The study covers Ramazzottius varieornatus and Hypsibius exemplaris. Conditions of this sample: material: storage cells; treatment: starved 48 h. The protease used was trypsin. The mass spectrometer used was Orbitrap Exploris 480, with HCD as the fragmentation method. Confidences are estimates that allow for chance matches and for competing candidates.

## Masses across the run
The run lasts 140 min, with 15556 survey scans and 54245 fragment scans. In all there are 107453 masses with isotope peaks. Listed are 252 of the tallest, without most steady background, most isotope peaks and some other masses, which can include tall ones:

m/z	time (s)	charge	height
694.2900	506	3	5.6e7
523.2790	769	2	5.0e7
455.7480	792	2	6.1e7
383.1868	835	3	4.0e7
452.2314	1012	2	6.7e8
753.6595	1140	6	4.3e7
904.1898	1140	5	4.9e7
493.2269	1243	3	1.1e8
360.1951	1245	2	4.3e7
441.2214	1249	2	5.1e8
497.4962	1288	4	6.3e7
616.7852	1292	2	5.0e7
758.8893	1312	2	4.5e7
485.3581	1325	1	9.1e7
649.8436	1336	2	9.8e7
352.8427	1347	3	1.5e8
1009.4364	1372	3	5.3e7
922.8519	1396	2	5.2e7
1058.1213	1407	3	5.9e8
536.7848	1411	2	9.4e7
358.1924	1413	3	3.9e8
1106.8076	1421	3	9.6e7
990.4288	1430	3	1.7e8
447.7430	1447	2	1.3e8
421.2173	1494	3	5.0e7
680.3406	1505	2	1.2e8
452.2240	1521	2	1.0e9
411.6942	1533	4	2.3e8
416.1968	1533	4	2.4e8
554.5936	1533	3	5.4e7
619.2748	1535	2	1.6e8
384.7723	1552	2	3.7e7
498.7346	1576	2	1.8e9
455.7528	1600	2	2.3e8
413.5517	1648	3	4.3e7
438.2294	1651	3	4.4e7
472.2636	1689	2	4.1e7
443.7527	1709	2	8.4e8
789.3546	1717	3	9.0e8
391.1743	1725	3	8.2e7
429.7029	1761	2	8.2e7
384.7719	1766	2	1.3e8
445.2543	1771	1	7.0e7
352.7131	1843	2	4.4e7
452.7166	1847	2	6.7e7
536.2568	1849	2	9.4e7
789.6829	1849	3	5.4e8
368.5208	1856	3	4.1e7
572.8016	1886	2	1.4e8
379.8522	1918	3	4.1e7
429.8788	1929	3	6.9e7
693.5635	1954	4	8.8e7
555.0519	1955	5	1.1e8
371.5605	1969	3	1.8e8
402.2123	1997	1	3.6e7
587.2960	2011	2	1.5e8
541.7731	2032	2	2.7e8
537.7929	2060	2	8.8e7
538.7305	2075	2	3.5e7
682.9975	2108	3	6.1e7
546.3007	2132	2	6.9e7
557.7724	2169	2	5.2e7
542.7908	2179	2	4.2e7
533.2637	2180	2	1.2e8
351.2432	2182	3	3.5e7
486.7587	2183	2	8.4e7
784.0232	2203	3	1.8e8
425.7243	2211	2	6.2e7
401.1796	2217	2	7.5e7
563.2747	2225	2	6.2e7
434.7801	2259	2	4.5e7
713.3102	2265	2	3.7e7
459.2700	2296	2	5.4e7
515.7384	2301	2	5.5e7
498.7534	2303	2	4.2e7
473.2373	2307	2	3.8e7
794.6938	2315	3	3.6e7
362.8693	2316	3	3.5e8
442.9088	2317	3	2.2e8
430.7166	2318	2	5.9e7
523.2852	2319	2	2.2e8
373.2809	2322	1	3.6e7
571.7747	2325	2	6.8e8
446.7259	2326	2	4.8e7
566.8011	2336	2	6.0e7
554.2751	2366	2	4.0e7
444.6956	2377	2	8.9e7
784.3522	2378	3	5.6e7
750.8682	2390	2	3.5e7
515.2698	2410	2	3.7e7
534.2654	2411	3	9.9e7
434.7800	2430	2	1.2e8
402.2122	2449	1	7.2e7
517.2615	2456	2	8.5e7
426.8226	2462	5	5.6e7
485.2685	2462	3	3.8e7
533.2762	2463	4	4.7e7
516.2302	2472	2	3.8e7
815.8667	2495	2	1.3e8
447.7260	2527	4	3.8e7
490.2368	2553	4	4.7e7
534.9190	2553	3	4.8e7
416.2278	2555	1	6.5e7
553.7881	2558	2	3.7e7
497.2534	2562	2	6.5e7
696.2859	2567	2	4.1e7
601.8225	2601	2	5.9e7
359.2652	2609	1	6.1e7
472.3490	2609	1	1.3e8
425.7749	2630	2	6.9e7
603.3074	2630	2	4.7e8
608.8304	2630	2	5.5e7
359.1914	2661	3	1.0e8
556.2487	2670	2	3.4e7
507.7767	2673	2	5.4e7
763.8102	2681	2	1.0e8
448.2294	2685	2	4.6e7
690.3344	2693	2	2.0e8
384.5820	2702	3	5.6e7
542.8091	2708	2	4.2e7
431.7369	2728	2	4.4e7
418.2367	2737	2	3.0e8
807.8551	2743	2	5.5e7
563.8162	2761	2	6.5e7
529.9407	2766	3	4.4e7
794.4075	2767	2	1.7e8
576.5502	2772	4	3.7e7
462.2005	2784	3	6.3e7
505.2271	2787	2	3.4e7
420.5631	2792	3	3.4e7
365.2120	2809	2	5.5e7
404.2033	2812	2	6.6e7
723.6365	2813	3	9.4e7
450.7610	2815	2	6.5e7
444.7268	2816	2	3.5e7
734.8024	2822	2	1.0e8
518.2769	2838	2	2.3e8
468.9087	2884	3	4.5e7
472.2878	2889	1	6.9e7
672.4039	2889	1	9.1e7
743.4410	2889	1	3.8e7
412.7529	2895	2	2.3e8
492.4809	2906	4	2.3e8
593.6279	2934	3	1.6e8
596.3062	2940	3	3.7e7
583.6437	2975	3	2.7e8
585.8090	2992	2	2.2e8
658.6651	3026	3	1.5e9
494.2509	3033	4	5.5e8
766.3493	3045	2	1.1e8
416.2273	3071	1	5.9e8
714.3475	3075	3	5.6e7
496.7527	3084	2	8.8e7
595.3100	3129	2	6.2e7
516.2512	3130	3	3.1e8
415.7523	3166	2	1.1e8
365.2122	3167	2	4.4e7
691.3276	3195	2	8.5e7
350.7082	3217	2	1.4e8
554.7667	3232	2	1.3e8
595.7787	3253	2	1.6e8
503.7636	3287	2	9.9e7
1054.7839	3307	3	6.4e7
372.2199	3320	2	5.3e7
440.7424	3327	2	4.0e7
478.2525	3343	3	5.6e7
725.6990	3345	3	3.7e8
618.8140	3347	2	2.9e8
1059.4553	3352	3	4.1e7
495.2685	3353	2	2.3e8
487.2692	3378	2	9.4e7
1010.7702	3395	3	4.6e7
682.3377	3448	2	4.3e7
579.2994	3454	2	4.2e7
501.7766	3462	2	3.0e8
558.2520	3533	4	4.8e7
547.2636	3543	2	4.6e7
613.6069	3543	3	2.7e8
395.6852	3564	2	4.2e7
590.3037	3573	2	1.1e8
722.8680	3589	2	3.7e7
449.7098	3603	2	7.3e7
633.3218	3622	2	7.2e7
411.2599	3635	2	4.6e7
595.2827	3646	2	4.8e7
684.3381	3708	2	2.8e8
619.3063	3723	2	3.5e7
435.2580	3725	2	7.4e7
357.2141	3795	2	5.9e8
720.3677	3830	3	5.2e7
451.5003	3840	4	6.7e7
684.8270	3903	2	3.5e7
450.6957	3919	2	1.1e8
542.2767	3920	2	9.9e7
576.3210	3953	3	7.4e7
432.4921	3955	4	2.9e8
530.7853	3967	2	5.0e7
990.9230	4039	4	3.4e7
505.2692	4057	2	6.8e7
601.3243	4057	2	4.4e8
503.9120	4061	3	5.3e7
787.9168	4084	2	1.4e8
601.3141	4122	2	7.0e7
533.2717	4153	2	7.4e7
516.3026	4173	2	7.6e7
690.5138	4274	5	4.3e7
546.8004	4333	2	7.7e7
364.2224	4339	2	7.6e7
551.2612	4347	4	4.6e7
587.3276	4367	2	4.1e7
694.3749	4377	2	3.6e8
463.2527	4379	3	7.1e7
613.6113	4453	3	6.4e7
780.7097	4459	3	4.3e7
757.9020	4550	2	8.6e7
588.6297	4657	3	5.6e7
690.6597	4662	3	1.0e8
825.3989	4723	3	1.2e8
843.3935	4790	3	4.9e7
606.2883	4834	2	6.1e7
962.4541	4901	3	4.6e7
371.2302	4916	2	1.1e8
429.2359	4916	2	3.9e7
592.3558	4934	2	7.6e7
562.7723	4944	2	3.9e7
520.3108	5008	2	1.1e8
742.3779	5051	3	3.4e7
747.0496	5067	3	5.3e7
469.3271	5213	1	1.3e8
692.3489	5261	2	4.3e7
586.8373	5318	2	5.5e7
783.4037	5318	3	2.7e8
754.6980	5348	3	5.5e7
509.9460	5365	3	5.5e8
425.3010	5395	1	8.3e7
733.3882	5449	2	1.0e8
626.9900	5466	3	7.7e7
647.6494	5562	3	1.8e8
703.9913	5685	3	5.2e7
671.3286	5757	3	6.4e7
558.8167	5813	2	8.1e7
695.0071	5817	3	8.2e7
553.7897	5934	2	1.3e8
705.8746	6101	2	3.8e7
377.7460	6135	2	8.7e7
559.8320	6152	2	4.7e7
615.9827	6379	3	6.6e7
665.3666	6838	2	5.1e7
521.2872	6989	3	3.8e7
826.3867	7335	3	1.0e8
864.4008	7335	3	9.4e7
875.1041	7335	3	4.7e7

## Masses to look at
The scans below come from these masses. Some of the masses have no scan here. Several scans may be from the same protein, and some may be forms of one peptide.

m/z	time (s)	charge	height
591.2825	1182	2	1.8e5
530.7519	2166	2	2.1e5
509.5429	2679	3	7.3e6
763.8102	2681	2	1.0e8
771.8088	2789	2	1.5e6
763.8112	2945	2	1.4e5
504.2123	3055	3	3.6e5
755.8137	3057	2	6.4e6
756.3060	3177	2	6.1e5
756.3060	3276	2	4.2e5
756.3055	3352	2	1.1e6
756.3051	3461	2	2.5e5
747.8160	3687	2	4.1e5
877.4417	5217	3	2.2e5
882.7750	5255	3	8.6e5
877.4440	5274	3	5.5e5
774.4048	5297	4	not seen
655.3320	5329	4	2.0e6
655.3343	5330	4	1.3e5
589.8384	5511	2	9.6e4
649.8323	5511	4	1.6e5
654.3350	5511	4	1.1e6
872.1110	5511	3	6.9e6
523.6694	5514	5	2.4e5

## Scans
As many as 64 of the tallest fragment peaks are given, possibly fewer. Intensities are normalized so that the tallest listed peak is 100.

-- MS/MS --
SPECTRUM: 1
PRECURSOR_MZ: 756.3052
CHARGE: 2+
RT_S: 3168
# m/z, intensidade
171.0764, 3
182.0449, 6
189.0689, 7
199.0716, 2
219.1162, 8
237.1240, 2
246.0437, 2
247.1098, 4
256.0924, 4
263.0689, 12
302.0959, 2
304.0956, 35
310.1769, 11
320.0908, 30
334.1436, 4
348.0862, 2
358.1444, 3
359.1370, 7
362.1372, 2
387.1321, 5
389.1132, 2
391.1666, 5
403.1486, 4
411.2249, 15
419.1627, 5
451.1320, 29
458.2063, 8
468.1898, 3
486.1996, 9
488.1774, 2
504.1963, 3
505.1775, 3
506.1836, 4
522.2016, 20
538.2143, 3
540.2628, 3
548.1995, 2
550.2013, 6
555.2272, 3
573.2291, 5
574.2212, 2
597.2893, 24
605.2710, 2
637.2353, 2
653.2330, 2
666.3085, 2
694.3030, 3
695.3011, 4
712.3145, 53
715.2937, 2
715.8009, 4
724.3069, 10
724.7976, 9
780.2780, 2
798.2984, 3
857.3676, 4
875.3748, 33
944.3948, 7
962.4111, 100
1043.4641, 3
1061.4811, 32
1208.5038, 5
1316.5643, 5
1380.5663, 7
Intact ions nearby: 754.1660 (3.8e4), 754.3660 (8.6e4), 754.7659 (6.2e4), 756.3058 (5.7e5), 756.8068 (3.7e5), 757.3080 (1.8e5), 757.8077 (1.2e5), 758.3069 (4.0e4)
Fragment assignments: [(189.0689, "b2"), (219.1162, "int M(ox)V-CO"), (247.1098, "int M(ox)V"), (263.0689, "int DM(ox)"), (302.0959, "int N(deam)GE"), (304.0956, "b3"), (310.1769, "y2"), (320.0908, "int GDM(ox)"), (334.1436, "int M(ox)VS"), (362.1372, "int DM(ox)V"), (387.1321, "b4-CH4SO"), (403.1486, "int N(deam)GET"), (411.2249, "y3"), (419.1627, "int GDM(ox)V"), (451.1320, "b4"), (486.1996, "b5-CH4SO"), (522.2016, "a5"), (540.2628, "y4"), (550.2013, "b5"), (597.2893, "y5"), (637.2353, "b6"), (694.3030, "y6-H2O"), (712.3145, "y6"), (724.3069, "parent-CH4SO++"), (857.3676, "y7-H2O"), (875.3748, "y7"), (944.3948, "y8-H2O"), (962.4111, "y8"), (1043.4641, "y9-H2O"), (1061.4811, "y9"), (1208.5038, "y10"), (1316.5643, "y12-CH4SO"), (1380.5663, "y12")]
Peptide call: MGDM(ox)VSYN(deam)GETYK [99%]

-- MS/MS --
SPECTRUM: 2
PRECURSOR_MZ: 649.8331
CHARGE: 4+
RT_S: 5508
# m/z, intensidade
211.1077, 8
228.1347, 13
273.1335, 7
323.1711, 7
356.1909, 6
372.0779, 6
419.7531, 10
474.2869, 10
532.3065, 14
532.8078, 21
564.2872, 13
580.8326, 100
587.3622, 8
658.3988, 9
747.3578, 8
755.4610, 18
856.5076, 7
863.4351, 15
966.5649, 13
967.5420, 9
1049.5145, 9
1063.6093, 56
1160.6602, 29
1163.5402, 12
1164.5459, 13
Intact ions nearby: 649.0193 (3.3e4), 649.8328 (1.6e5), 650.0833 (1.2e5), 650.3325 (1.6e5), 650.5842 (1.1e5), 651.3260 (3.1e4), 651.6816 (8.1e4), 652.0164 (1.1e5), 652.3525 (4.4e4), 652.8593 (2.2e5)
Fragment assignments: [(211.1077, "b2-NH3"), (228.1347, "b2"), (323.1711, "b6-H2O++"), (356.1909, "b3"), (419.7531, "y7++"), (474.2869, "y3"), (532.3065, "y9++"), (564.2872, "b5"), (580.8326, "y10++"), (587.3622, "y4"), (658.3988, "y5"), (755.4610, "y6"), (863.4351, "b8"), (966.5649, "y8"), (1049.5145, "b10"), (1063.6093, "y9"), (1160.6602, "y10"), (1163.5402, "b11"), (1164.5459, "b11 isotope")]
Peptide call: VQQAHVAEADNWSPPQT(-h2o)PALWIR [75%]

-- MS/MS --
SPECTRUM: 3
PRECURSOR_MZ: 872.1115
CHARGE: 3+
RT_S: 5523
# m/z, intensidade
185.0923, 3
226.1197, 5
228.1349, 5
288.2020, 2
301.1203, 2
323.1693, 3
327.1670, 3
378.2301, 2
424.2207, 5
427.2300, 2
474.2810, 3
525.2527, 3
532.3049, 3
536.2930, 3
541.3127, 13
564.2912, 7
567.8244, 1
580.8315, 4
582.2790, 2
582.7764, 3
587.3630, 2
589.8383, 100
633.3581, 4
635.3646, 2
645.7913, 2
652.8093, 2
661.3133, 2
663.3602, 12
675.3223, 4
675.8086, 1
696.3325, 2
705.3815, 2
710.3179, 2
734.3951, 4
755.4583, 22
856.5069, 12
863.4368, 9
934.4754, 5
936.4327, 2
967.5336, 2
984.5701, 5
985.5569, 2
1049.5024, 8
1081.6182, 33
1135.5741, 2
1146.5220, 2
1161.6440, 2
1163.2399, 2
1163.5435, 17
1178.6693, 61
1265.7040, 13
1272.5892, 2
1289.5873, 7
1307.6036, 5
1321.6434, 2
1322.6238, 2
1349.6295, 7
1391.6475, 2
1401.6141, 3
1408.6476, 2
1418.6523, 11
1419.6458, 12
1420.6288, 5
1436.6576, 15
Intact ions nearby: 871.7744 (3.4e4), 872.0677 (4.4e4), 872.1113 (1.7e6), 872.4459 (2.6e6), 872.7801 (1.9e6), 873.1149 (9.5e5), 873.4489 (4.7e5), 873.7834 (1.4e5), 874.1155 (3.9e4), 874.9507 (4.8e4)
Fragment assignments: [(185.0923, "int SP"), (226.1197, "int PQ"), (228.1349, "b2"), (288.2020, "y2"), (323.1693, "int PPQ"), (327.1670, "int PQT"), (378.2301, "y6++"), (424.2207, "int PPQT"), (427.2300, "b4"), (474.2810, "y3"), (525.2527, "b10++"), (532.3049, "y9-H2O++"), (536.2930, "a5"), (541.3127, "y9++"), (564.2912, "b5"), (580.8315, "y10-H2O++"), (582.2790, "b11++"), (587.3630, "y4"), (589.8383, "y10++"), (633.3581, "y11++"), (635.3646, "a6"), (663.3602, "b6"), (675.3223, "b12++"), (710.3179, "b13-NH3++"), (734.3951, "b7"), (755.4583, "y6"), (856.5069, "y7"), (863.4368, "b8"), (934.4754, "b9"), (967.5336, "y8-NH3"), (984.5701, "y8"), (1049.5024, "b10"), (1081.6182, "y9"), (1146.5220, "b11-NH3"), (1161.6440, "y10-NH3"), (1163.5435, "b11"), (1178.6693, "y10"), (1265.7040, "y11"), (1349.6295, "b12"), (1418.6523, "b13-H2O"), (1419.6458, "b13-NH3"), (1436.6576, "b13")]
Peptide call: VQQAHVAEADNWSPPQTPALWIR [99%]

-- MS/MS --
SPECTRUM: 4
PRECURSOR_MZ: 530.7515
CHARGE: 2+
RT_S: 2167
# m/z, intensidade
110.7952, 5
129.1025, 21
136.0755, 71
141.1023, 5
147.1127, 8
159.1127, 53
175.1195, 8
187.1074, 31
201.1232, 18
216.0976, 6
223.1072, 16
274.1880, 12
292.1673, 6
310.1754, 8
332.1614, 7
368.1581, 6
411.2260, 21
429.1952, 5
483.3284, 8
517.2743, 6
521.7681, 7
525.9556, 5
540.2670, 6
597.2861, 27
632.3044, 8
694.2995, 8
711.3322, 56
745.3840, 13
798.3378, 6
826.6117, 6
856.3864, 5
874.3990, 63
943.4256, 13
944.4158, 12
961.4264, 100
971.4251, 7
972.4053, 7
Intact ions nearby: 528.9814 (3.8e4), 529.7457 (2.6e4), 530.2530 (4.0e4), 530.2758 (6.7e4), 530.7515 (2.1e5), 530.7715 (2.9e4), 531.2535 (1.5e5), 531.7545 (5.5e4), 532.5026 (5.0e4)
Compared with scan 1, this peptide measures about 451.11 Da lighter. Shared peaks include scan 1's y2, y3, y4 and y5.
Fragment assignments: [(129.1025, "y1-H2O"), (136.0755, "Y immonium"), (147.1127, "y1"), (159.1127, "a2"), (187.1074, "b2"), (292.1673, "y2-H2O"), (310.1754, "y2"), (332.1614, "b3-H2O"), (411.2260, "y3"), (540.2670, "y4"), (597.2861, "y5"), (694.2995, "y6-NH3"), (711.3322, "y6"), (856.3864, "y7-H2O"), (874.3990, "y7"), (943.4256, "y8-H2O"), (961.4264, "y8")]
Peptide call: VSYNGETYK [99%]

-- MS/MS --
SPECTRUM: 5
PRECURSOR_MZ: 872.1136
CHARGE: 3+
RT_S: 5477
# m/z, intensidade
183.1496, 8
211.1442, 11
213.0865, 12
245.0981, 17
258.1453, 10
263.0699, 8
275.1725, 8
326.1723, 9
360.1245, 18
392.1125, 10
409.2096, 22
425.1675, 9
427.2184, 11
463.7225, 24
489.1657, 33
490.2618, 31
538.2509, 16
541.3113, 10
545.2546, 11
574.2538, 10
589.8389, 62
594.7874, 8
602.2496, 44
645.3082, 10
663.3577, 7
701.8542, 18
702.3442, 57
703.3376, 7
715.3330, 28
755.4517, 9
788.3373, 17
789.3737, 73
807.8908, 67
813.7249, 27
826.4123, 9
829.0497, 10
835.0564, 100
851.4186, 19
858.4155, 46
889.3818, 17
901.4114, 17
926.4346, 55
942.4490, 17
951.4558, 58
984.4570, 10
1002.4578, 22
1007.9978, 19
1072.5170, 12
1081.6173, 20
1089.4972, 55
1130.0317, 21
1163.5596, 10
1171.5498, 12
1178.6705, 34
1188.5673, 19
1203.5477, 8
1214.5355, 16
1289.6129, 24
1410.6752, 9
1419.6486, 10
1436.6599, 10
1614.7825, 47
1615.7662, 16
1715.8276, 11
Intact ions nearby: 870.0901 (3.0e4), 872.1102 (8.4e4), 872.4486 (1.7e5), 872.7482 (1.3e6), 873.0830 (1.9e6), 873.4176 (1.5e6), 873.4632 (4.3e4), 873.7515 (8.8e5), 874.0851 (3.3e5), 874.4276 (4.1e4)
Same precursor as scan 3. Recurring here: that scan's b6, b13, y6, y9, y9++, y10 and y10++.
Fragment assignments: [(541.3113, "y9++"), (589.8389, "y10++"), (663.3577, "b6"), (755.4517, "y6"), (1081.6173, "y9"), (1178.6705, "y10"), (1436.6599, "b13")]
Peptide call: VQQAHVAEADNWSPPQTPALWIR [60%]
Likely also present: IPM(ox)DEIWTPDLTVYHSPDSQQK [z=3] - b2 211.1442, y2 275.1725, y4 490.2618, b5 602.2496, y6 702.3442, b6 715.3330, y7 789.3737, b7 901.4114, y8 926.4346, b8 1002.4578, y9 1089.4972, y10 1188.5673, b10 1214.5355, y11 1289.6129, y14 1614.7825, y15 1715.8276

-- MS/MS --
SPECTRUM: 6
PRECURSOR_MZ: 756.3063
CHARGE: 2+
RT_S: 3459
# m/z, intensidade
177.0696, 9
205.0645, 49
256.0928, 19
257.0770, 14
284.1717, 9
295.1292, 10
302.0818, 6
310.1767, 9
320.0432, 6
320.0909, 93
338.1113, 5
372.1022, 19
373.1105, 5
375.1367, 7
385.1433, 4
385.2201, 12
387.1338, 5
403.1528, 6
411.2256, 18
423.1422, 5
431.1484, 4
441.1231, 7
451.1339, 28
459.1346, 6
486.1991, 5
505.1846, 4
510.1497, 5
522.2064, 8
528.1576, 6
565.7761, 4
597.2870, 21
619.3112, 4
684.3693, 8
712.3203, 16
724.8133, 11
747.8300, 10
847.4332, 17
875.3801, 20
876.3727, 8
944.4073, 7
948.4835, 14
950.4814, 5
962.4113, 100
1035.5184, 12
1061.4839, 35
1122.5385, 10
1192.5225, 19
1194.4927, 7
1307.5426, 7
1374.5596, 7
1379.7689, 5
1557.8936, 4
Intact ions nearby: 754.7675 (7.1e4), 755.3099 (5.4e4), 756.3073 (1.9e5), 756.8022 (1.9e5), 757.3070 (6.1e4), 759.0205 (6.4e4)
The same precursor as scan 1, but 5 min later. A modification may sit on another residue here, which would move the fragments between the two sites. Shared peaks include that scan's b4, y2, y3, y5, y6, y7, y8 and y9.
Fragment assignments: [(177.0696, "a2"), (205.0645, "b2"), (256.0928, "b3-CH4SO"), (302.0818, "b3-H2O"), (310.1767, "y2"), (320.0909, "b3"), (387.1338, "b4-CH4SO"), (411.2256, "y3"), (451.1339, "b4"), (486.1991, "b5-CH4SO"), (597.2870, "y5"), (712.3203, "y6"), (875.3801, "y7"), (944.4073, "y8-H2O"), (962.4113, "y8"), (1061.4839, "y9"), (1192.5225, "y10"), (1307.5426, "y11")]
Peptide call: M(ox)GDMVSYN(deam)GETYK [99%]

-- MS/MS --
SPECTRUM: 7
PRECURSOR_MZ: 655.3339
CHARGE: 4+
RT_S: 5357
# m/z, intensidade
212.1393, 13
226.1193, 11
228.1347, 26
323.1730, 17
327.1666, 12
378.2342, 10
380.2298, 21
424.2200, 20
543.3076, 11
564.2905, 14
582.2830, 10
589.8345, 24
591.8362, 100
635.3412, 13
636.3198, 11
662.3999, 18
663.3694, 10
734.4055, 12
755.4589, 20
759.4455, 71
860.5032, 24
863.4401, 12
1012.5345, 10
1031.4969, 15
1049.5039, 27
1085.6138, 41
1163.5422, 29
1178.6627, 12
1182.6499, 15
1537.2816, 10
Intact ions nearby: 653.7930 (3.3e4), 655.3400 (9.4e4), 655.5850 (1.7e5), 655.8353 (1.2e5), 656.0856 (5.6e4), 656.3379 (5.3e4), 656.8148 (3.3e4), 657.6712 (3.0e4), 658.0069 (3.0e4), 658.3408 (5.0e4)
Relative to scan 3, this peptide measures about 3.99 Da heavier. Recurring here: that scan's b2, b5, b6, b7, b8, b10, b11 and b11++. Moved by the same mass, divided by the ion's charge: scan 3's y6 to 759.4455, y6++ to 380.2298, y7 to 860.5032, y9 to 1085.6138, y9++ to 543.3076.
Fragment assignments: [(226.1193, "int PQ"), (228.1347, "b2"), (323.1730, "b6-H2O++"), (327.1666, "int PQT"), (380.2298, "y6++"), (424.2200, "int PPQT"), (543.3076, "y9++"), (564.2905, "b5"), (582.2830, "b11++"), (591.8362, "y10++"), (635.3412, "y11++"), (662.3999, "y5"), (663.3694, "b6"), (734.4055, "b7"), (759.4455, "y6"), (860.5032, "y7"), (863.4401, "b8"), (1031.4969, "b10-H2O"), (1049.5039, "b10"), (1085.6138, "y9"), (1163.5422, "b11"), (1182.6499, "y10")]
Peptide call: VQQAHVAEADNWSPPQTPALW(kyn)IR [85%]

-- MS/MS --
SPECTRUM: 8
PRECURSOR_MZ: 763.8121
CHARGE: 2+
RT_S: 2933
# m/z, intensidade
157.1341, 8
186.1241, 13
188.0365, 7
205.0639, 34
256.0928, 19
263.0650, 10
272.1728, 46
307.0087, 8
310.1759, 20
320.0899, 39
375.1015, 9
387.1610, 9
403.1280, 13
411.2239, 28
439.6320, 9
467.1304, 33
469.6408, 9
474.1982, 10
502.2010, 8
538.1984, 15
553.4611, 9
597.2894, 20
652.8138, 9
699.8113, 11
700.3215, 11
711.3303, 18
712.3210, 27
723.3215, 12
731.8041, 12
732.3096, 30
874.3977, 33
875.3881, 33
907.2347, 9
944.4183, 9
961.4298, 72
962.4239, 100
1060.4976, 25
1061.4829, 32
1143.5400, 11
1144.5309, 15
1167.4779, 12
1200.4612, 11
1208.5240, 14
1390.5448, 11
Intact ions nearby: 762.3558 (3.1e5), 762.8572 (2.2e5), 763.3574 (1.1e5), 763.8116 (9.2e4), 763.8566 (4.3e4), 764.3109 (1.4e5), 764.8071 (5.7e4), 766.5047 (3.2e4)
Compared with scan 6, the neutral mass is about 15.01 Da heavier. Recurring here: that scan's b2, b3, y2, y3 and y5.
Fragment assignments: [(205.0639, "b2"), (256.0928, "b3-CH4SO"), (310.1759, "y2"), (320.0899, "b3"), (403.1280, "b4-CH4SO"), (411.2239, "y3"), (467.1304, "b4"), (502.2010, "b5-CH4SO"), (597.2894, "y5"), (711.3303, "y6"), (874.3977, "y7"), (961.4298, "y8"), (1060.4976, "y9"), (1143.5400, "y10-CH4SO")]
Peptide call: M(ox)GDM(ox)VSYNGETYK [99%]

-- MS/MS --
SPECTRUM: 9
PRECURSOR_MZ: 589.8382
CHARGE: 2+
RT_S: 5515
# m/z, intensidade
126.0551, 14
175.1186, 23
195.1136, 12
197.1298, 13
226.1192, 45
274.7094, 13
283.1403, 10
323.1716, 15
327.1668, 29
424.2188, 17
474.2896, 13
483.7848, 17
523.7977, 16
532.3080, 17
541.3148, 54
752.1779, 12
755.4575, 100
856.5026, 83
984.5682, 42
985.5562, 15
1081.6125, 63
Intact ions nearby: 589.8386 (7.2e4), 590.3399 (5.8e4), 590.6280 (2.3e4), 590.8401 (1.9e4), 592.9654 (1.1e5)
Compared with scan 3, this peptide measures about 1435.65 Da lighter. The two peak together, so the shorter may have broken off the longer in the ion source. Recurring here: that scan's y3, y6, y7, y8, y9 and y9++.
Fragment assignments: [(175.1186, "y1"), (195.1136, "b2"), (226.1192, "int PQ"), (323.1716, "b3"), (327.1668, "int PQT"), (424.2188, "b4"), (474.2896, "y3"), (483.7848, "y8-H2O++"), (532.3080, "y9-H2O++"), (541.3148, "y9++"), (755.4575, "y6"), (856.5026, "y7"), (984.5682, "y8"), (1081.6125, "y9")]
Peptide call: PPQTPALWIR [99%]

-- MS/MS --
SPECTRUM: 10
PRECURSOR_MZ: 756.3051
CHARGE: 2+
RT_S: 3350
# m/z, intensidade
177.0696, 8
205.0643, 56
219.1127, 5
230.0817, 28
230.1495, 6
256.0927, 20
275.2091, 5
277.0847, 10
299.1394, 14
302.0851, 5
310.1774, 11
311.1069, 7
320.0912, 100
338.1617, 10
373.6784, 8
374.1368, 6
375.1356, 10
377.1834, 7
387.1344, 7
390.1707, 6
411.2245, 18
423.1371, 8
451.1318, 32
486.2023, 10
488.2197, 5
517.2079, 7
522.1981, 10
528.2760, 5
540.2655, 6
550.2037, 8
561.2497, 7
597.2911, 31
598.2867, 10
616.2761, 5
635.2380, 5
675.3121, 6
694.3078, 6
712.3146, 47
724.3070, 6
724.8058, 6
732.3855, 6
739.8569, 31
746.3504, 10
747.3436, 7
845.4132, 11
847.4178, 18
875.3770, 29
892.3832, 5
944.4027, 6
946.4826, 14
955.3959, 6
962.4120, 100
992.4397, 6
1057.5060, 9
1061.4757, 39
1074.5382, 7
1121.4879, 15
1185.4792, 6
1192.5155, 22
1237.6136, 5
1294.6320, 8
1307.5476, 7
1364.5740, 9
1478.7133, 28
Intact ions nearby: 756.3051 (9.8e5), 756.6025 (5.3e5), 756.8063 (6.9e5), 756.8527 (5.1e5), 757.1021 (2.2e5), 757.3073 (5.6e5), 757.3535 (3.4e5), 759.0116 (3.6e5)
Same precursor as scan 1, but 3 min later. A modification may sit on another residue here, which would move the fragments between the two sites. Recurring here: that scan's y2, y3, y4, y5, y6, y7, y8 and y9.
Fragment assignments: [(177.0696, "a2"), (205.0643, "b2"), (256.0927, "b3-CH4SO"), (302.0851, "b3-H2O"), (310.1774, "y2"), (320.0912, "b3"), (387.1344, "b4-CH4SO"), (411.2245, "y3"), (423.1371, "a4"), (451.1318, "b4"), (486.2023, "b5-CH4SO"), (540.2655, "y4"), (550.2037, "b5"), (597.2911, "y5"), (694.3078, "y6-H2O"), (712.3146, "y6"), (724.3070, "parent-CH4SO++"), (724.8058, "parent-CH4SO++ isotope"), (875.3770, "y7"), (944.4027, "y8-H2O"), (962.4120, "y8"), (1061.4757, "y9"), (1192.5155, "y10"), (1307.5476, "y11"), (1364.5740, "y12")]
Peptide call: M(ox)GDMVSYN(deam)GETYK [99%]

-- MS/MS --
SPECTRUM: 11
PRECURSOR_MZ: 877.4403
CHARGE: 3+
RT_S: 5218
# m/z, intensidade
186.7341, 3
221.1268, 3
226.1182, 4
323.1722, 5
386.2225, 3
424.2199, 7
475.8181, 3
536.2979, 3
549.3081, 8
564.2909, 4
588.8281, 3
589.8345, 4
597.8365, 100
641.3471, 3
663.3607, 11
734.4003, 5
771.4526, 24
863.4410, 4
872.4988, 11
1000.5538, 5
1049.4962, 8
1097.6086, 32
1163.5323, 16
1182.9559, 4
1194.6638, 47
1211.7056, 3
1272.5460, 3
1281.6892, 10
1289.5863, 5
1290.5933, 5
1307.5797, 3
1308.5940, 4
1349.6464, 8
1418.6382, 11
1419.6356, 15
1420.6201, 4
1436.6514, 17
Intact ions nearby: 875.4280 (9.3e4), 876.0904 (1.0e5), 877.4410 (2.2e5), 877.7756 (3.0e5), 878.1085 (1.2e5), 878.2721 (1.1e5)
Against scan 3, the neutral mass is about 15.99 Da heavier. Recurring here: that scan's b5, b6, b7, b8, b10, b11, b12 and b13. Shifted by that mass, divided by the ion's charge: scan 3's y6 to 771.4526, y6++ to 386.2225, y7 to 872.4988, y8 to 1000.5538, y9 to 1097.6086.
Fragment assignments: [(226.1182, "int PQ"), (323.1722, "b6-H2O++"), (386.2225, "y6++"), (424.2199, "int PPQT"), (549.3081, "y9++"), (564.2909, "b5"), (588.8281, "y10-H2O++"), (597.8365, "y10++"), (641.3471, "y11++"), (663.3607, "b6"), (734.4003, "b7"), (771.4526, "y6"), (863.4410, "b8"), (872.4988, "y7"), (1000.5538, "y8"), (1049.4962, "b10"), (1097.6086, "y9"), (1163.5323, "b11"), (1194.6638, "y10"), (1281.6892, "y11"), (1349.6464, "b12"), (1418.6382, "b13-H2O"), (1419.6356, "b13-NH3"), (1436.6514, "b13")]
Peptide call: VQQAHVAEADNWSPPQTPALW(ox)IR [65%] or VQQAHVAEADNWSPPQTP(ox)ALWIR [5%]
Positional isomers that this scan does not fully resolve.

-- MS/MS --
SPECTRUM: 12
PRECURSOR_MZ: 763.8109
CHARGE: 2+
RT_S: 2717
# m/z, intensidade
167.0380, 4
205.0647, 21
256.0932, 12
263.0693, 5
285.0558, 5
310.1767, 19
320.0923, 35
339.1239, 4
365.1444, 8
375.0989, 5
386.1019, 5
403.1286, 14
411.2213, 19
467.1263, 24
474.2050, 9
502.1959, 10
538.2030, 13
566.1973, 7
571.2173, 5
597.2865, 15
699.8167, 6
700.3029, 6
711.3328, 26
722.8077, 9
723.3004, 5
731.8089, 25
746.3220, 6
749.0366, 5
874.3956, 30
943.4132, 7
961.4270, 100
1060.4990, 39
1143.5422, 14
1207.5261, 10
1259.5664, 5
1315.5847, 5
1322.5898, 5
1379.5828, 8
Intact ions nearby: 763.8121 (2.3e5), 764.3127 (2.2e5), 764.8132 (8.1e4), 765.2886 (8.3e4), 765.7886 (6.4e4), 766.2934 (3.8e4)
Same precursor as scan 8, but 4 min earlier. Shared peaks include scan 8's b4, y2, y3, y5, y6, y7, y8 and y9.
Fragment assignments: [(205.0647, "b2"), (256.0932, "b3-CH4SO"), (263.0693, "int DM(ox)"), (310.1767, "y2"), (320.0923, "b3"), (365.1444, "int SYN"), (403.1286, "b4-CH4SO"), (411.2213, "y3"), (467.1263, "b4"), (502.1959, "b5-CH4SO"), (538.2030, "a5"), (566.1973, "b5"), (597.2865, "y5"), (711.3328, "y6"), (731.8089, "parent-CH4SO++"), (874.3956, "y7"), (943.4132, "y8-H2O"), (961.4270, "y8"), (1060.4990, "y9"), (1207.5261, "y10"), (1315.5847, "y12-CH4SO"), (1379.5828, "y12")]
Peptide call: M(ox)GDM(ox)VSYNGETYK [99%]

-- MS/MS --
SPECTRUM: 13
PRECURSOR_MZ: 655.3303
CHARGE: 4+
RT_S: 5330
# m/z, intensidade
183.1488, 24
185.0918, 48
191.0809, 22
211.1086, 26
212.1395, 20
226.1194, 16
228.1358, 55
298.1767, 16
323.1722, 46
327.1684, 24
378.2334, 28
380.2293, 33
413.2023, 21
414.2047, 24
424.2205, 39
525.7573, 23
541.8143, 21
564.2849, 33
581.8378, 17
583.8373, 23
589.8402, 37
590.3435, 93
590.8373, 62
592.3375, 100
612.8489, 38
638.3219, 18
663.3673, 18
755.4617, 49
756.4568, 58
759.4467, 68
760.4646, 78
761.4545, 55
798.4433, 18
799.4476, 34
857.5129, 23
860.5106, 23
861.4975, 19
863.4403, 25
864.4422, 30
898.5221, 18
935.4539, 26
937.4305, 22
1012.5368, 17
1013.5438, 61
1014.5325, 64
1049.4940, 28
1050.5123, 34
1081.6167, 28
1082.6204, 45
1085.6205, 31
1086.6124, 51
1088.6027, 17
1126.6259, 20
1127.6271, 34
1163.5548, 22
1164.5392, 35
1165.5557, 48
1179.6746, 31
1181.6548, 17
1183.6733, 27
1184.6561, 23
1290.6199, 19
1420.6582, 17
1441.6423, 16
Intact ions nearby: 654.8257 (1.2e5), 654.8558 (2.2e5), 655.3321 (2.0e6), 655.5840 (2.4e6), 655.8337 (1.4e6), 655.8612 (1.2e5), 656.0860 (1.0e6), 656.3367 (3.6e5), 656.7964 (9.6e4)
Fragment assignments: [(211.1086, "b2-NH3"), (228.1358, "b2"), (323.1722, "b6-H2O++"), (378.2334, "y6++"), (564.2849, "b5"), (589.8402, "y10++"), (663.3673, "b6"), (755.4617, "y6"), (863.4403, "b8"), (1049.4940, "b10"), (1081.6167, "y9"), (1163.5548, "b11")]
Peptide call: VQQAHVAEADNW(kyn)SPPQTPALWIR [35%]

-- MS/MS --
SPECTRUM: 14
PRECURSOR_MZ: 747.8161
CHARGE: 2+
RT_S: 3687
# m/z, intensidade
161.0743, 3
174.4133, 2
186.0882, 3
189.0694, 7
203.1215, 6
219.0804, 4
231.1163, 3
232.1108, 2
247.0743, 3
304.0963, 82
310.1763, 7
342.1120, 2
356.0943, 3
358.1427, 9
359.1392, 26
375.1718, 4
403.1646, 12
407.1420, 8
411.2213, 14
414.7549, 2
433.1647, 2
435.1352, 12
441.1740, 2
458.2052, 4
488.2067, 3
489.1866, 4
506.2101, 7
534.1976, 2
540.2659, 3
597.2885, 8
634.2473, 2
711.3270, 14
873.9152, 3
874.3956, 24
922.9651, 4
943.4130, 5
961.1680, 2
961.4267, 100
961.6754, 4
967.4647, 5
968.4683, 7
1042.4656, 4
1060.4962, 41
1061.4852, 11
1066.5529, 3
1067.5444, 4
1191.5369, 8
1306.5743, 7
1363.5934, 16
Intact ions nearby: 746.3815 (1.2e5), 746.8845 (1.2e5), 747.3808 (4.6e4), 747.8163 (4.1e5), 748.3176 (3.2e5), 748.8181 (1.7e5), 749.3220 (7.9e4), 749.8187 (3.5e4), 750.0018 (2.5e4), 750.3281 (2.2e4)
Compared with scan 12, the neutral mass is about 31.99 Da lighter. Recurring here: that scan's y2, y3, y5, y6, y7, y8 and y9. Moved by the same mass: that scan's b4 to 435.1352.
Fragment assignments: [(161.0743, "a2"), (189.0694, "b2"), (203.1215, "int MV-CO"), (219.0804, "int DM-CO"), (231.1163, "int MV"), (247.0743, "int DM"), (304.0963, "b3"), (310.1763, "y2"), (403.1646, "int GDMV"), (407.1420, "a4"), (411.2213, "y3"), (435.1352, "b4"), (540.2659, "y4"), (597.2885, "y5"), (711.3270, "y6"), (874.3956, "y7"), (943.4130, "y8-H2O"), (961.4267, "y8"), (1060.4962, "y9"), (1191.5369, "y10"), (1306.5743, "y11"), (1363.5934, "y12")]
Peptide call: MGDMVSYNGETYK [99%]

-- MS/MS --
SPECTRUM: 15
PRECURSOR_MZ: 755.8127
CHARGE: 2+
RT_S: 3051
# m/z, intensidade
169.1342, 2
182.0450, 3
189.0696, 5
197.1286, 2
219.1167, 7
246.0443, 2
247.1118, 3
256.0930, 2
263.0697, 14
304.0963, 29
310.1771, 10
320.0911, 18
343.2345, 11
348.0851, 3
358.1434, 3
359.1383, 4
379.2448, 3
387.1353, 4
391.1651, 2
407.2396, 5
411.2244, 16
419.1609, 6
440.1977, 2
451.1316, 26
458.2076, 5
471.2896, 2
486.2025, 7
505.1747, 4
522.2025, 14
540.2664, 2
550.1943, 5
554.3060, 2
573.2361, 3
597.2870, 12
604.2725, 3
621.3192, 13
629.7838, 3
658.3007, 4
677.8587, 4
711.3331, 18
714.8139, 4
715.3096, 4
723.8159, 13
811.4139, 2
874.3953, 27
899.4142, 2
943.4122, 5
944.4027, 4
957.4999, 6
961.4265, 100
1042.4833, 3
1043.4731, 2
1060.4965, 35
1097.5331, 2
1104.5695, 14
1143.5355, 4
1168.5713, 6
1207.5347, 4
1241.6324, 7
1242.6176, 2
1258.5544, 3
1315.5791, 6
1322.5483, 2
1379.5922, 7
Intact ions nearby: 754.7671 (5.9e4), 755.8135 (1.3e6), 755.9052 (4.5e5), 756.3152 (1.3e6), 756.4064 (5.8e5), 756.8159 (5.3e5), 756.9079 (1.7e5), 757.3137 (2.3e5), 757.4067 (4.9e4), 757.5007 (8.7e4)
Compared with scan 12, this peptide measures about 16.00 Da lighter. Shared peaks include that scan's y3, y5, y6, y7, y8, y9, y10 and y12. Moved by the same mass: scan 12's b2 to 189.0696, b3 to 304.0963, b4 to 451.1316, b5 to 550.1943.
Fragment assignments: [(189.0696, "b2"), (219.1167, "int M(ox)V-CO"), (247.1118, "int M(ox)V"), (263.0697, "int DM(ox)"), (304.0963, "b3"), (310.1771, "y2"), (320.0911, "int GDM(ox)"), (387.1353, "b4-CH4SO"), (411.2244, "y3"), (419.1609, "int GDM(ox)V"), (451.1316, "b4"), (486.2025, "b5-CH4SO"), (522.2025, "a5"), (540.2664, "y4"), (550.1943, "b5"), (573.2361, "b6-CH4SO"), (597.2870, "y5"), (604.2725, "y10++"), (711.3331, "y6"), (723.8159, "parent-CH4SO++"), (874.3953, "y7"), (943.4122, "y8-H2O"), (944.4027, "y8-NH3"), (961.4265, "y8"), (1042.4833, "y9-H2O"), (1043.4731, "y9-NH3"), (1060.4965, "y9"), (1143.5355, "y10-CH4SO"), (1207.5347, "y10"), (1258.5544, "y11-CH4SO"), (1315.5791, "y12-CH4SO"), (1322.5483, "y11"), (1379.5922, "y12")]
Peptide call: MGDM(ox)VSYNGETYK [99%]
Likely also present: GVIHFEQSAAGAPVK [z=2] - y3 343.2345, b4 407.2396, y5 471.2896, b5 554.3060, b7 811.4139, y10 957.4999, b11 1097.5331, y11 1104.5695, b12 1168.5713, y12 1241.6324

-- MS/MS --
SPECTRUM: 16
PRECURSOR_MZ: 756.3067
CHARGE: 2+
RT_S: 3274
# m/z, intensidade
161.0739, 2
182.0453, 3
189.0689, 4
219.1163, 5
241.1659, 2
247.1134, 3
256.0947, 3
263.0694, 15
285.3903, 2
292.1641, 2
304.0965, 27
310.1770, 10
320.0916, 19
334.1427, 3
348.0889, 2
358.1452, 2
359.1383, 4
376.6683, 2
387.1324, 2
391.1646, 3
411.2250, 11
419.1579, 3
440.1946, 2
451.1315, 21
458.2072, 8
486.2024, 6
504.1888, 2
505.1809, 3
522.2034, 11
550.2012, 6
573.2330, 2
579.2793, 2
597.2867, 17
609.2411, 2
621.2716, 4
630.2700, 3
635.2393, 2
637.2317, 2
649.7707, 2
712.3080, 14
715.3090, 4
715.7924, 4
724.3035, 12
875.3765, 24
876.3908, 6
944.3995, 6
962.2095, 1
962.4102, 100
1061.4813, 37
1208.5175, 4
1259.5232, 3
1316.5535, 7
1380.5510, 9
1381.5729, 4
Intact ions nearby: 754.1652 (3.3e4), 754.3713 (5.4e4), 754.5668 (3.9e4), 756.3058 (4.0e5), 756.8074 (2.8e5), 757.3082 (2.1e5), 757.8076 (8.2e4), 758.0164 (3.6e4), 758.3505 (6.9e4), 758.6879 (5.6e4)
The same precursor as scan 6, but 3 min earlier. A modification may sit on another residue here, which would move the fragments between the two sites. The peaks in common include scan 6's b4, y2, y3, y5, y6, y7, y8 and y9.
Fragment assignments: [(161.0739, "a2"), (189.0689, "b2"), (219.1163, "int M(ox)V-CO"), (247.1134, "int M(ox)V"), (263.0694, "int DM(ox)"), (292.1641, "y2-H2O"), (304.0965, "b3"), (310.1770, "y2"), (320.0916, "int GDM(ox)"), (334.1427, "int M(ox)VS"), (387.1324, "b4-CH4SO"), (411.2250, "y3"), (419.1579, "int GDM(ox)V"), (451.1315, "b4"), (486.2024, "b5-CH4SO"), (522.2034, "a5"), (550.2012, "b5"), (573.2330, "b6-CH4SO"), (579.2793, "y5-H2O"), (597.2867, "y5"), (609.2411, "a6"), (637.2317, "b6"), (712.3080, "y6"), (724.3035, "parent-CH4SO++"), (875.3765, "y7"), (944.3995, "y8-H2O"), (962.4102, "y8"), (1061.4813, "y9"), (1208.5175, "y10"), (1380.5510, "y12")]
Peptide call: MGDM(ox)VSYN(deam)GETYK [99%]

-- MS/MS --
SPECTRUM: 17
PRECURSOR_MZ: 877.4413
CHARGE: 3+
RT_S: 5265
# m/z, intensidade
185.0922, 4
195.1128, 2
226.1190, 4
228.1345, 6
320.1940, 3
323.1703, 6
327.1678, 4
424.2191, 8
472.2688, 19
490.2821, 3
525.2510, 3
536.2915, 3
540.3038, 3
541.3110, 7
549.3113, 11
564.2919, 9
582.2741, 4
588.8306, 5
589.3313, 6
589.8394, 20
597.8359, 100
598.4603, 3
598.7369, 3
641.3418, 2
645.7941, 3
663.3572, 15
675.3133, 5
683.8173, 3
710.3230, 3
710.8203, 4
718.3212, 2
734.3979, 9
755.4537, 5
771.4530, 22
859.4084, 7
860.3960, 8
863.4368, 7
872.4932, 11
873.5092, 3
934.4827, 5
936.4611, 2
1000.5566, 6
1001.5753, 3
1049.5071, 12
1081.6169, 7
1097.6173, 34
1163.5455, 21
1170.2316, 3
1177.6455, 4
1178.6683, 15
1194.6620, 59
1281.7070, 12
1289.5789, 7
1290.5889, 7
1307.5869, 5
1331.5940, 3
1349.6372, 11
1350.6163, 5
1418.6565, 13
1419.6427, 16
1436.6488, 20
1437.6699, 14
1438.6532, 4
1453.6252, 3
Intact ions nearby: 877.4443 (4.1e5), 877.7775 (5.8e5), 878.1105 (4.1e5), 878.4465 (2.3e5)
Against scan 3, the neutral mass is about 15.99 Da heavier. The peaks in common include that scan's b9, b10, b10++, b11, b11++, b12, b12++ and b13. Shifted by that mass: scan 3's y3 to 490.2821, y6 to 771.4530, y7 to 872.4932, y8 to 1000.5566, y9 to 1097.6173.
Fragment assignments: [(185.0922, "int SP"), (195.1128, "int PP"), (226.1190, "int PQ"), (228.1345, "b2"), (323.1703, "int PPQ"), (327.1678, "int PQT"), (424.2191, "int PPQT"), (472.2688, "y3-H2O"), (490.2821, "y3"), (525.2510, "b10++"), (536.2915, "a5"), (540.3038, "y9-H2O++"), (549.3113, "y9++"), (564.2919, "b5"), (582.2741, "b11++"), (588.8306, "y10-H2O++"), (589.3313, "y10-NH3++"), (597.8359, "y10++"), (641.3418, "y11++"), (663.3572, "b6"), (675.3133, "b12++"), (710.3230, "b13-NH3++"), (710.8203, "b13-NH3++ isotope"), (734.3979, "b7"), (771.4530, "y6"), (863.4368, "b8"), (872.4932, "y7"), (934.4827, "b9"), (1000.5566, "y8"), (1049.5071, "b10"), (1097.6173, "y9"), (1163.5455, "b11"), (1177.6455, "y10-NH3"), (1194.6620, "y10"), (1281.7070, "y11"), (1331.5940, "b12-H2O"), (1349.6372, "b12"), (1418.6565, "b13-H2O"), (1419.6427, "b13-NH3"), (1436.6488, "b13")]
Peptide call: VQQAHVAEADNWSPPQTPALW(ox)IR [70%]

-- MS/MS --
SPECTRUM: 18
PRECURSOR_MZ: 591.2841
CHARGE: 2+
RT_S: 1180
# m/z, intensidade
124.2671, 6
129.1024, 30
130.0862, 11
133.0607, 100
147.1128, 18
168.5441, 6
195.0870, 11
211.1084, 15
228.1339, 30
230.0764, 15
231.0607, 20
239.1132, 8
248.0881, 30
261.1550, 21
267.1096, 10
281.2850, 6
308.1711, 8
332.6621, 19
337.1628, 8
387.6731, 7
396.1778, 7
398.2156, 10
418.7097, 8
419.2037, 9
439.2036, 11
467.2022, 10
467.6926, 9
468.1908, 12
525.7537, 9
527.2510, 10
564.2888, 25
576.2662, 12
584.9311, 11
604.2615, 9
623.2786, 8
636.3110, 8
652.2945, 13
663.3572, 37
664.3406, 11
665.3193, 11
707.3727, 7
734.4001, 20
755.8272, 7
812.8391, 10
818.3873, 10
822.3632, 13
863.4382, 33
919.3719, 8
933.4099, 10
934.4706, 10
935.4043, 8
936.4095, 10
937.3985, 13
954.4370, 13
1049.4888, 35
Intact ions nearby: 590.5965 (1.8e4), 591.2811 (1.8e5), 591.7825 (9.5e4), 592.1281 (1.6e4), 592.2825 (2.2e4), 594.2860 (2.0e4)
Against scan 3, this peptide measures about 1432.76 Da lighter. Recurring here: that scan's b2, b5, b6, b7, b8, b9 and b10.
Fragment assignments: [(133.0607, "y1"), (211.1084, "b2-NH3"), (228.1339, "b2"), (230.0764, "y2-H2O"), (231.0607, "y2-NH3"), (248.0881, "y2"), (308.1711, "int AHV"), (337.1628, "int QAH"), (564.2888, "b5"), (663.3572, "b6"), (734.4001, "b7"), (863.4382, "b8"), (934.4706, "b9"), (936.4095, "y9-H2O"), (937.3985, "y9-NH3"), (954.4370, "y9"), (1049.4888, "b10")]
Peptide call: VQQAHVAEADN [99%]

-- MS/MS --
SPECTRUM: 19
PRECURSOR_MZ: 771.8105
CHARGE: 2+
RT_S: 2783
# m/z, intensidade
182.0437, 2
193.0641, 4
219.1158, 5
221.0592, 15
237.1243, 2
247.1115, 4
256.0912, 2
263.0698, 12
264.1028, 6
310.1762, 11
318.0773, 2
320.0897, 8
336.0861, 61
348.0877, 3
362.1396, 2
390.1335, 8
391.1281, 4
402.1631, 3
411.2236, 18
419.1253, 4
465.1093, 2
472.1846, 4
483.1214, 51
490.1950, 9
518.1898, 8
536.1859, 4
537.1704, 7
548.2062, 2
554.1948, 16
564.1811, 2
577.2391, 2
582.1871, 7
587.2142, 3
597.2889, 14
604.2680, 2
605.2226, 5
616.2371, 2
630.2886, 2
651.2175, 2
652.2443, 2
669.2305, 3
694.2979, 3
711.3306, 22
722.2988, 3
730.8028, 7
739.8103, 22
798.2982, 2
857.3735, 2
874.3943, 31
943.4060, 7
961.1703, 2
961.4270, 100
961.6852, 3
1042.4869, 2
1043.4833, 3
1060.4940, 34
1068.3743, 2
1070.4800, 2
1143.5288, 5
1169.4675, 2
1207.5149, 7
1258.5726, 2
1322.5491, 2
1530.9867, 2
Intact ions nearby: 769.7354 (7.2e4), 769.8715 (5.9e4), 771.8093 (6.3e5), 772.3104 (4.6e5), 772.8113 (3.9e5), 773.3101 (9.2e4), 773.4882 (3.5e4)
Against scan 8, this peptide measures about 16.00 Da heavier. Shared peaks include scan 8's y2, y3, y5, y6, y7, y8 and y9. Moved by the same mass: scan 8's b2 to 221.0592, b3 to 336.0861, b4 to 483.1214.
Fragment assignments: [(193.0641, "a2"), (219.1158, "int M(ox)V-CO"), (221.0592, "b2"), (247.1115, "int M(ox)V"), (263.0698, "int DM(ox)"), (310.1762, "y2"), (318.0773, "b3-H2O"), (320.0897, "int GDM(ox)"), (336.0861, "b3"), (362.1396, "int DM(ox)V"), (402.1631, "int NGET"), (411.2236, "y3"), (419.1253, "b4-CH4SO"), (465.1093, "b4-H2O"), (483.1214, "b4"), (518.1898, "b5-CH4SO"), (554.1948, "a5"), (564.1811, "b5-H2O"), (582.1871, "b5"), (597.2889, "y5"), (604.2680, "y10++"), (605.2226, "b6-CH4SO"), (651.2175, "b6-H2O"), (694.2979, "y6-NH3"), (711.3306, "y6"), (739.8103, "parent-CH4SO++"), (857.3735, "y7-NH3"), (874.3943, "y7"), (961.4270, "y8"), (1042.4869, "y9-H2O"), (1060.4940, "y9"), (1143.5288, "y10-CH4SO"), (1322.5491, "y11")]
Peptide call: M(diox)GDM(ox)VSYNGETYK [90%]

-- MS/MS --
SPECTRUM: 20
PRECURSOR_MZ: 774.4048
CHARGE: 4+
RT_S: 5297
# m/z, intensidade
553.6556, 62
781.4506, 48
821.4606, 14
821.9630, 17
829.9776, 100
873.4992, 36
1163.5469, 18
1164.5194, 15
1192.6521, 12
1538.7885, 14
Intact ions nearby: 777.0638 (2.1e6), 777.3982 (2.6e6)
Relative to scan 3, this peptide measures about 480.28 Da heavier. Shared peaks include that scan's b11. Shifted by that mass, divided by the ion's charge: scan 3's y9++ to 781.4506 (y13++ here), y10++ to 829.9776 (y14++ here), y11++ to 873.4992 (y15++ here).
Fragment assignments: [(553.6556, "y14+++"), (781.4506, "y13++"), (821.4606, "y14-NH3++"), (821.9630, "y14-NH3++ isotope"), (829.9776, "y14++"), (873.4992, "y15++"), (1163.5469, "b11")]
Peptide call: VQQAHVAEADNWSPPQTPALWIRVPRQ [60%]

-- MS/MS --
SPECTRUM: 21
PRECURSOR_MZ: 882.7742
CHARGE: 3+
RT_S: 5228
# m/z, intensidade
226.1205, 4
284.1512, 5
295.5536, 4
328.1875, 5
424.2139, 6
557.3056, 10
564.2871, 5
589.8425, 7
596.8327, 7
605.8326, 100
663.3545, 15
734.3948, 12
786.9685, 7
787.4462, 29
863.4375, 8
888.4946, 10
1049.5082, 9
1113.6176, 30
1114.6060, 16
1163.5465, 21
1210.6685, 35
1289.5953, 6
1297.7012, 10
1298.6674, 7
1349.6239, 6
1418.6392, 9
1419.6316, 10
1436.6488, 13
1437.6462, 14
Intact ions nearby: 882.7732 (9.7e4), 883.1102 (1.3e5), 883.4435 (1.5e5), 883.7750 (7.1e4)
Against scan 3, this peptide measures about 31.99 Da heavier. Shared peaks include that scan's b5, b6, b7, b8, b10, b11, b12 and b13. Moved by the same mass, divided by the ion's charge: scan 3's y6 to 787.4462, y7 to 888.4946, y9 to 1113.6176, y9++ to 557.3056, y10 to 1210.6685.
Fragment assignments: [(226.1205, "int PQ"), (557.3056, "y9++"), (564.2871, "b5"), (596.8327, "y10-H2O++"), (605.8326, "y10++"), (663.3545, "b6"), (734.3948, "b7"), (787.4462, "y6"), (863.4375, "b8"), (888.4946, "y7"), (1049.5082, "b10"), (1113.6176, "y9"), (1163.5465, "b11"), (1210.6685, "y10"), (1297.7012, "y11"), (1349.6239, "b12"), (1418.6392, "b13-H2O"), (1419.6316, "b13-NH3"), (1436.6488, "b13"), (1437.6462, "b13 isotope")]
Peptide call: VQQAHVAEADNWSPPQTPALW(diox)IR [80%]

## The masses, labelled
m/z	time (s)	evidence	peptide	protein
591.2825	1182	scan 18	VQQAHVAEADN	Chitin-binding type-3 domain-containing protein (A0A1D1VQ39)
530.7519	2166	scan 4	VSYNGETYK	Chitin-binding type-3 domain-containing protein (A0A1D1VQ39)
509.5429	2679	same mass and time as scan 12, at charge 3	M(ox)GDM(ox)VSYNGETYK	Chitin-binding type-3 domain-containing protein (A0A1D1VQ39)
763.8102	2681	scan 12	M(ox)GDM(ox)VSYNGETYK	Chitin-binding type-3 domain-containing protein (A0A1D1VQ39)
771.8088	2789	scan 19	M(diox)GDM(ox)VSYNGETYK	Chitin-binding type-3 domain-containing protein (A0A1D1VQ39)
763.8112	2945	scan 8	M(ox)GDM(ox)VSYNGETYK	Chitin-binding type-3 domain-containing protein (A0A1D1VQ39)
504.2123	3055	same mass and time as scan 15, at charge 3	MGDM(ox)VSYNGETYK	Chitin-binding type-3 domain-containing protein (A0A1D1VQ39)
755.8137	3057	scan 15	MGDM(ox)VSYNGETYK	Chitin-binding type-3 domain-containing protein (A0A1D1VQ39)
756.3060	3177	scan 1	MGDM(ox)VSYN(deam)GETYK	Chitin-binding type-3 domain-containing protein (A0A1D1VQ39)
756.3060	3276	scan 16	MGDM(ox)VSYN(deam)GETYK	Chitin-binding type-3 domain-containing protein (A0A1D1VQ39)
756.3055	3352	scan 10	M(ox)GDMVSYN(deam)GETYK	Chitin-binding type-3 domain-containing protein (A0A1D1VQ39)
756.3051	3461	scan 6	M(ox)GDMVSYN(deam)GETYK	Chitin-binding type-3 domain-containing protein (A0A1D1VQ39)
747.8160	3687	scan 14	MGDMVSYNGETYK	Chitin-binding type-3 domain-containing protein (A0A1D1VQ39)
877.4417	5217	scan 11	VQQAHVAEADNWSPPQTPALW(ox)IR (uncertain)	Chitin-binding type-3 domain-containing protein (A0A1D1VQ39), if the peptide is right
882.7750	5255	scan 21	VQQAHVAEADNWSPPQTPALW(diox)IR (uncertain)	Chitin-binding type-3 domain-containing protein (A0A1D1VQ39), if the peptide is right
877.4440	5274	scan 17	VQQAHVAEADNWSPPQTPALW(ox)IR (uncertain)	Chitin-binding type-3 domain-containing protein (A0A1D1VQ39), if the peptide is right
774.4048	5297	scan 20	VQQAHVAEADNWSPPQTPALWIRVPRQ (uncertain)	Chitin-binding type-3 domain-containing protein (A0A1D1VQ39), if the peptide is right
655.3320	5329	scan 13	VQQAHVAEADNW(kyn)SPPQTPALWIR (only a guess)	Chitin-binding type-3 domain-containing protein (A0A1D1VQ39), if the peptide is right
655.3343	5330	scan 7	VQQAHVAEADNWSPPQTPALW(kyn)IR	Chitin-binding type-3 domain-containing protein (A0A1D1VQ39)
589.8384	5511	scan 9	PPQTPALWIR	Chitin-binding type-3 domain-containing protein (A0A1D1VQ39)
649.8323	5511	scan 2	VQQAHVAEADNWSPPQT(-h2o)PALWIR (uncertain)	Chitin-binding type-3 domain-containing protein (A0A1D1VQ39), if the peptide is right
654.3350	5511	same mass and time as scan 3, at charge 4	VQQAHVAEADNWSPPQTPALWIR	Chitin-binding type-3 domain-containing protein (A0A1D1VQ39)
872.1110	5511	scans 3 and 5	VQQAHVAEADNWSPPQTPALWIR	Chitin-binding type-3 domain-containing protein (A0A1D1VQ39)
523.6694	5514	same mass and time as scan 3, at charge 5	VQQAHVAEADNWSPPQTPALWIR	Chitin-binding type-3 domain-containing protein (A0A1D1VQ39)

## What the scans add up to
- Scans 1, 3, 4, 6, 7, 8, 9, 10, 12, 14, 15, 16, 18 and 19: 5 peptides of Chitin-binding type-3 domain-containing protein (RvY_12482-1, A0A1D1VQ39). These scans cover residues 191-226 of its 230 residues. Scans 2, 5, 11, 13, 17, 20 and 21 may belong here too.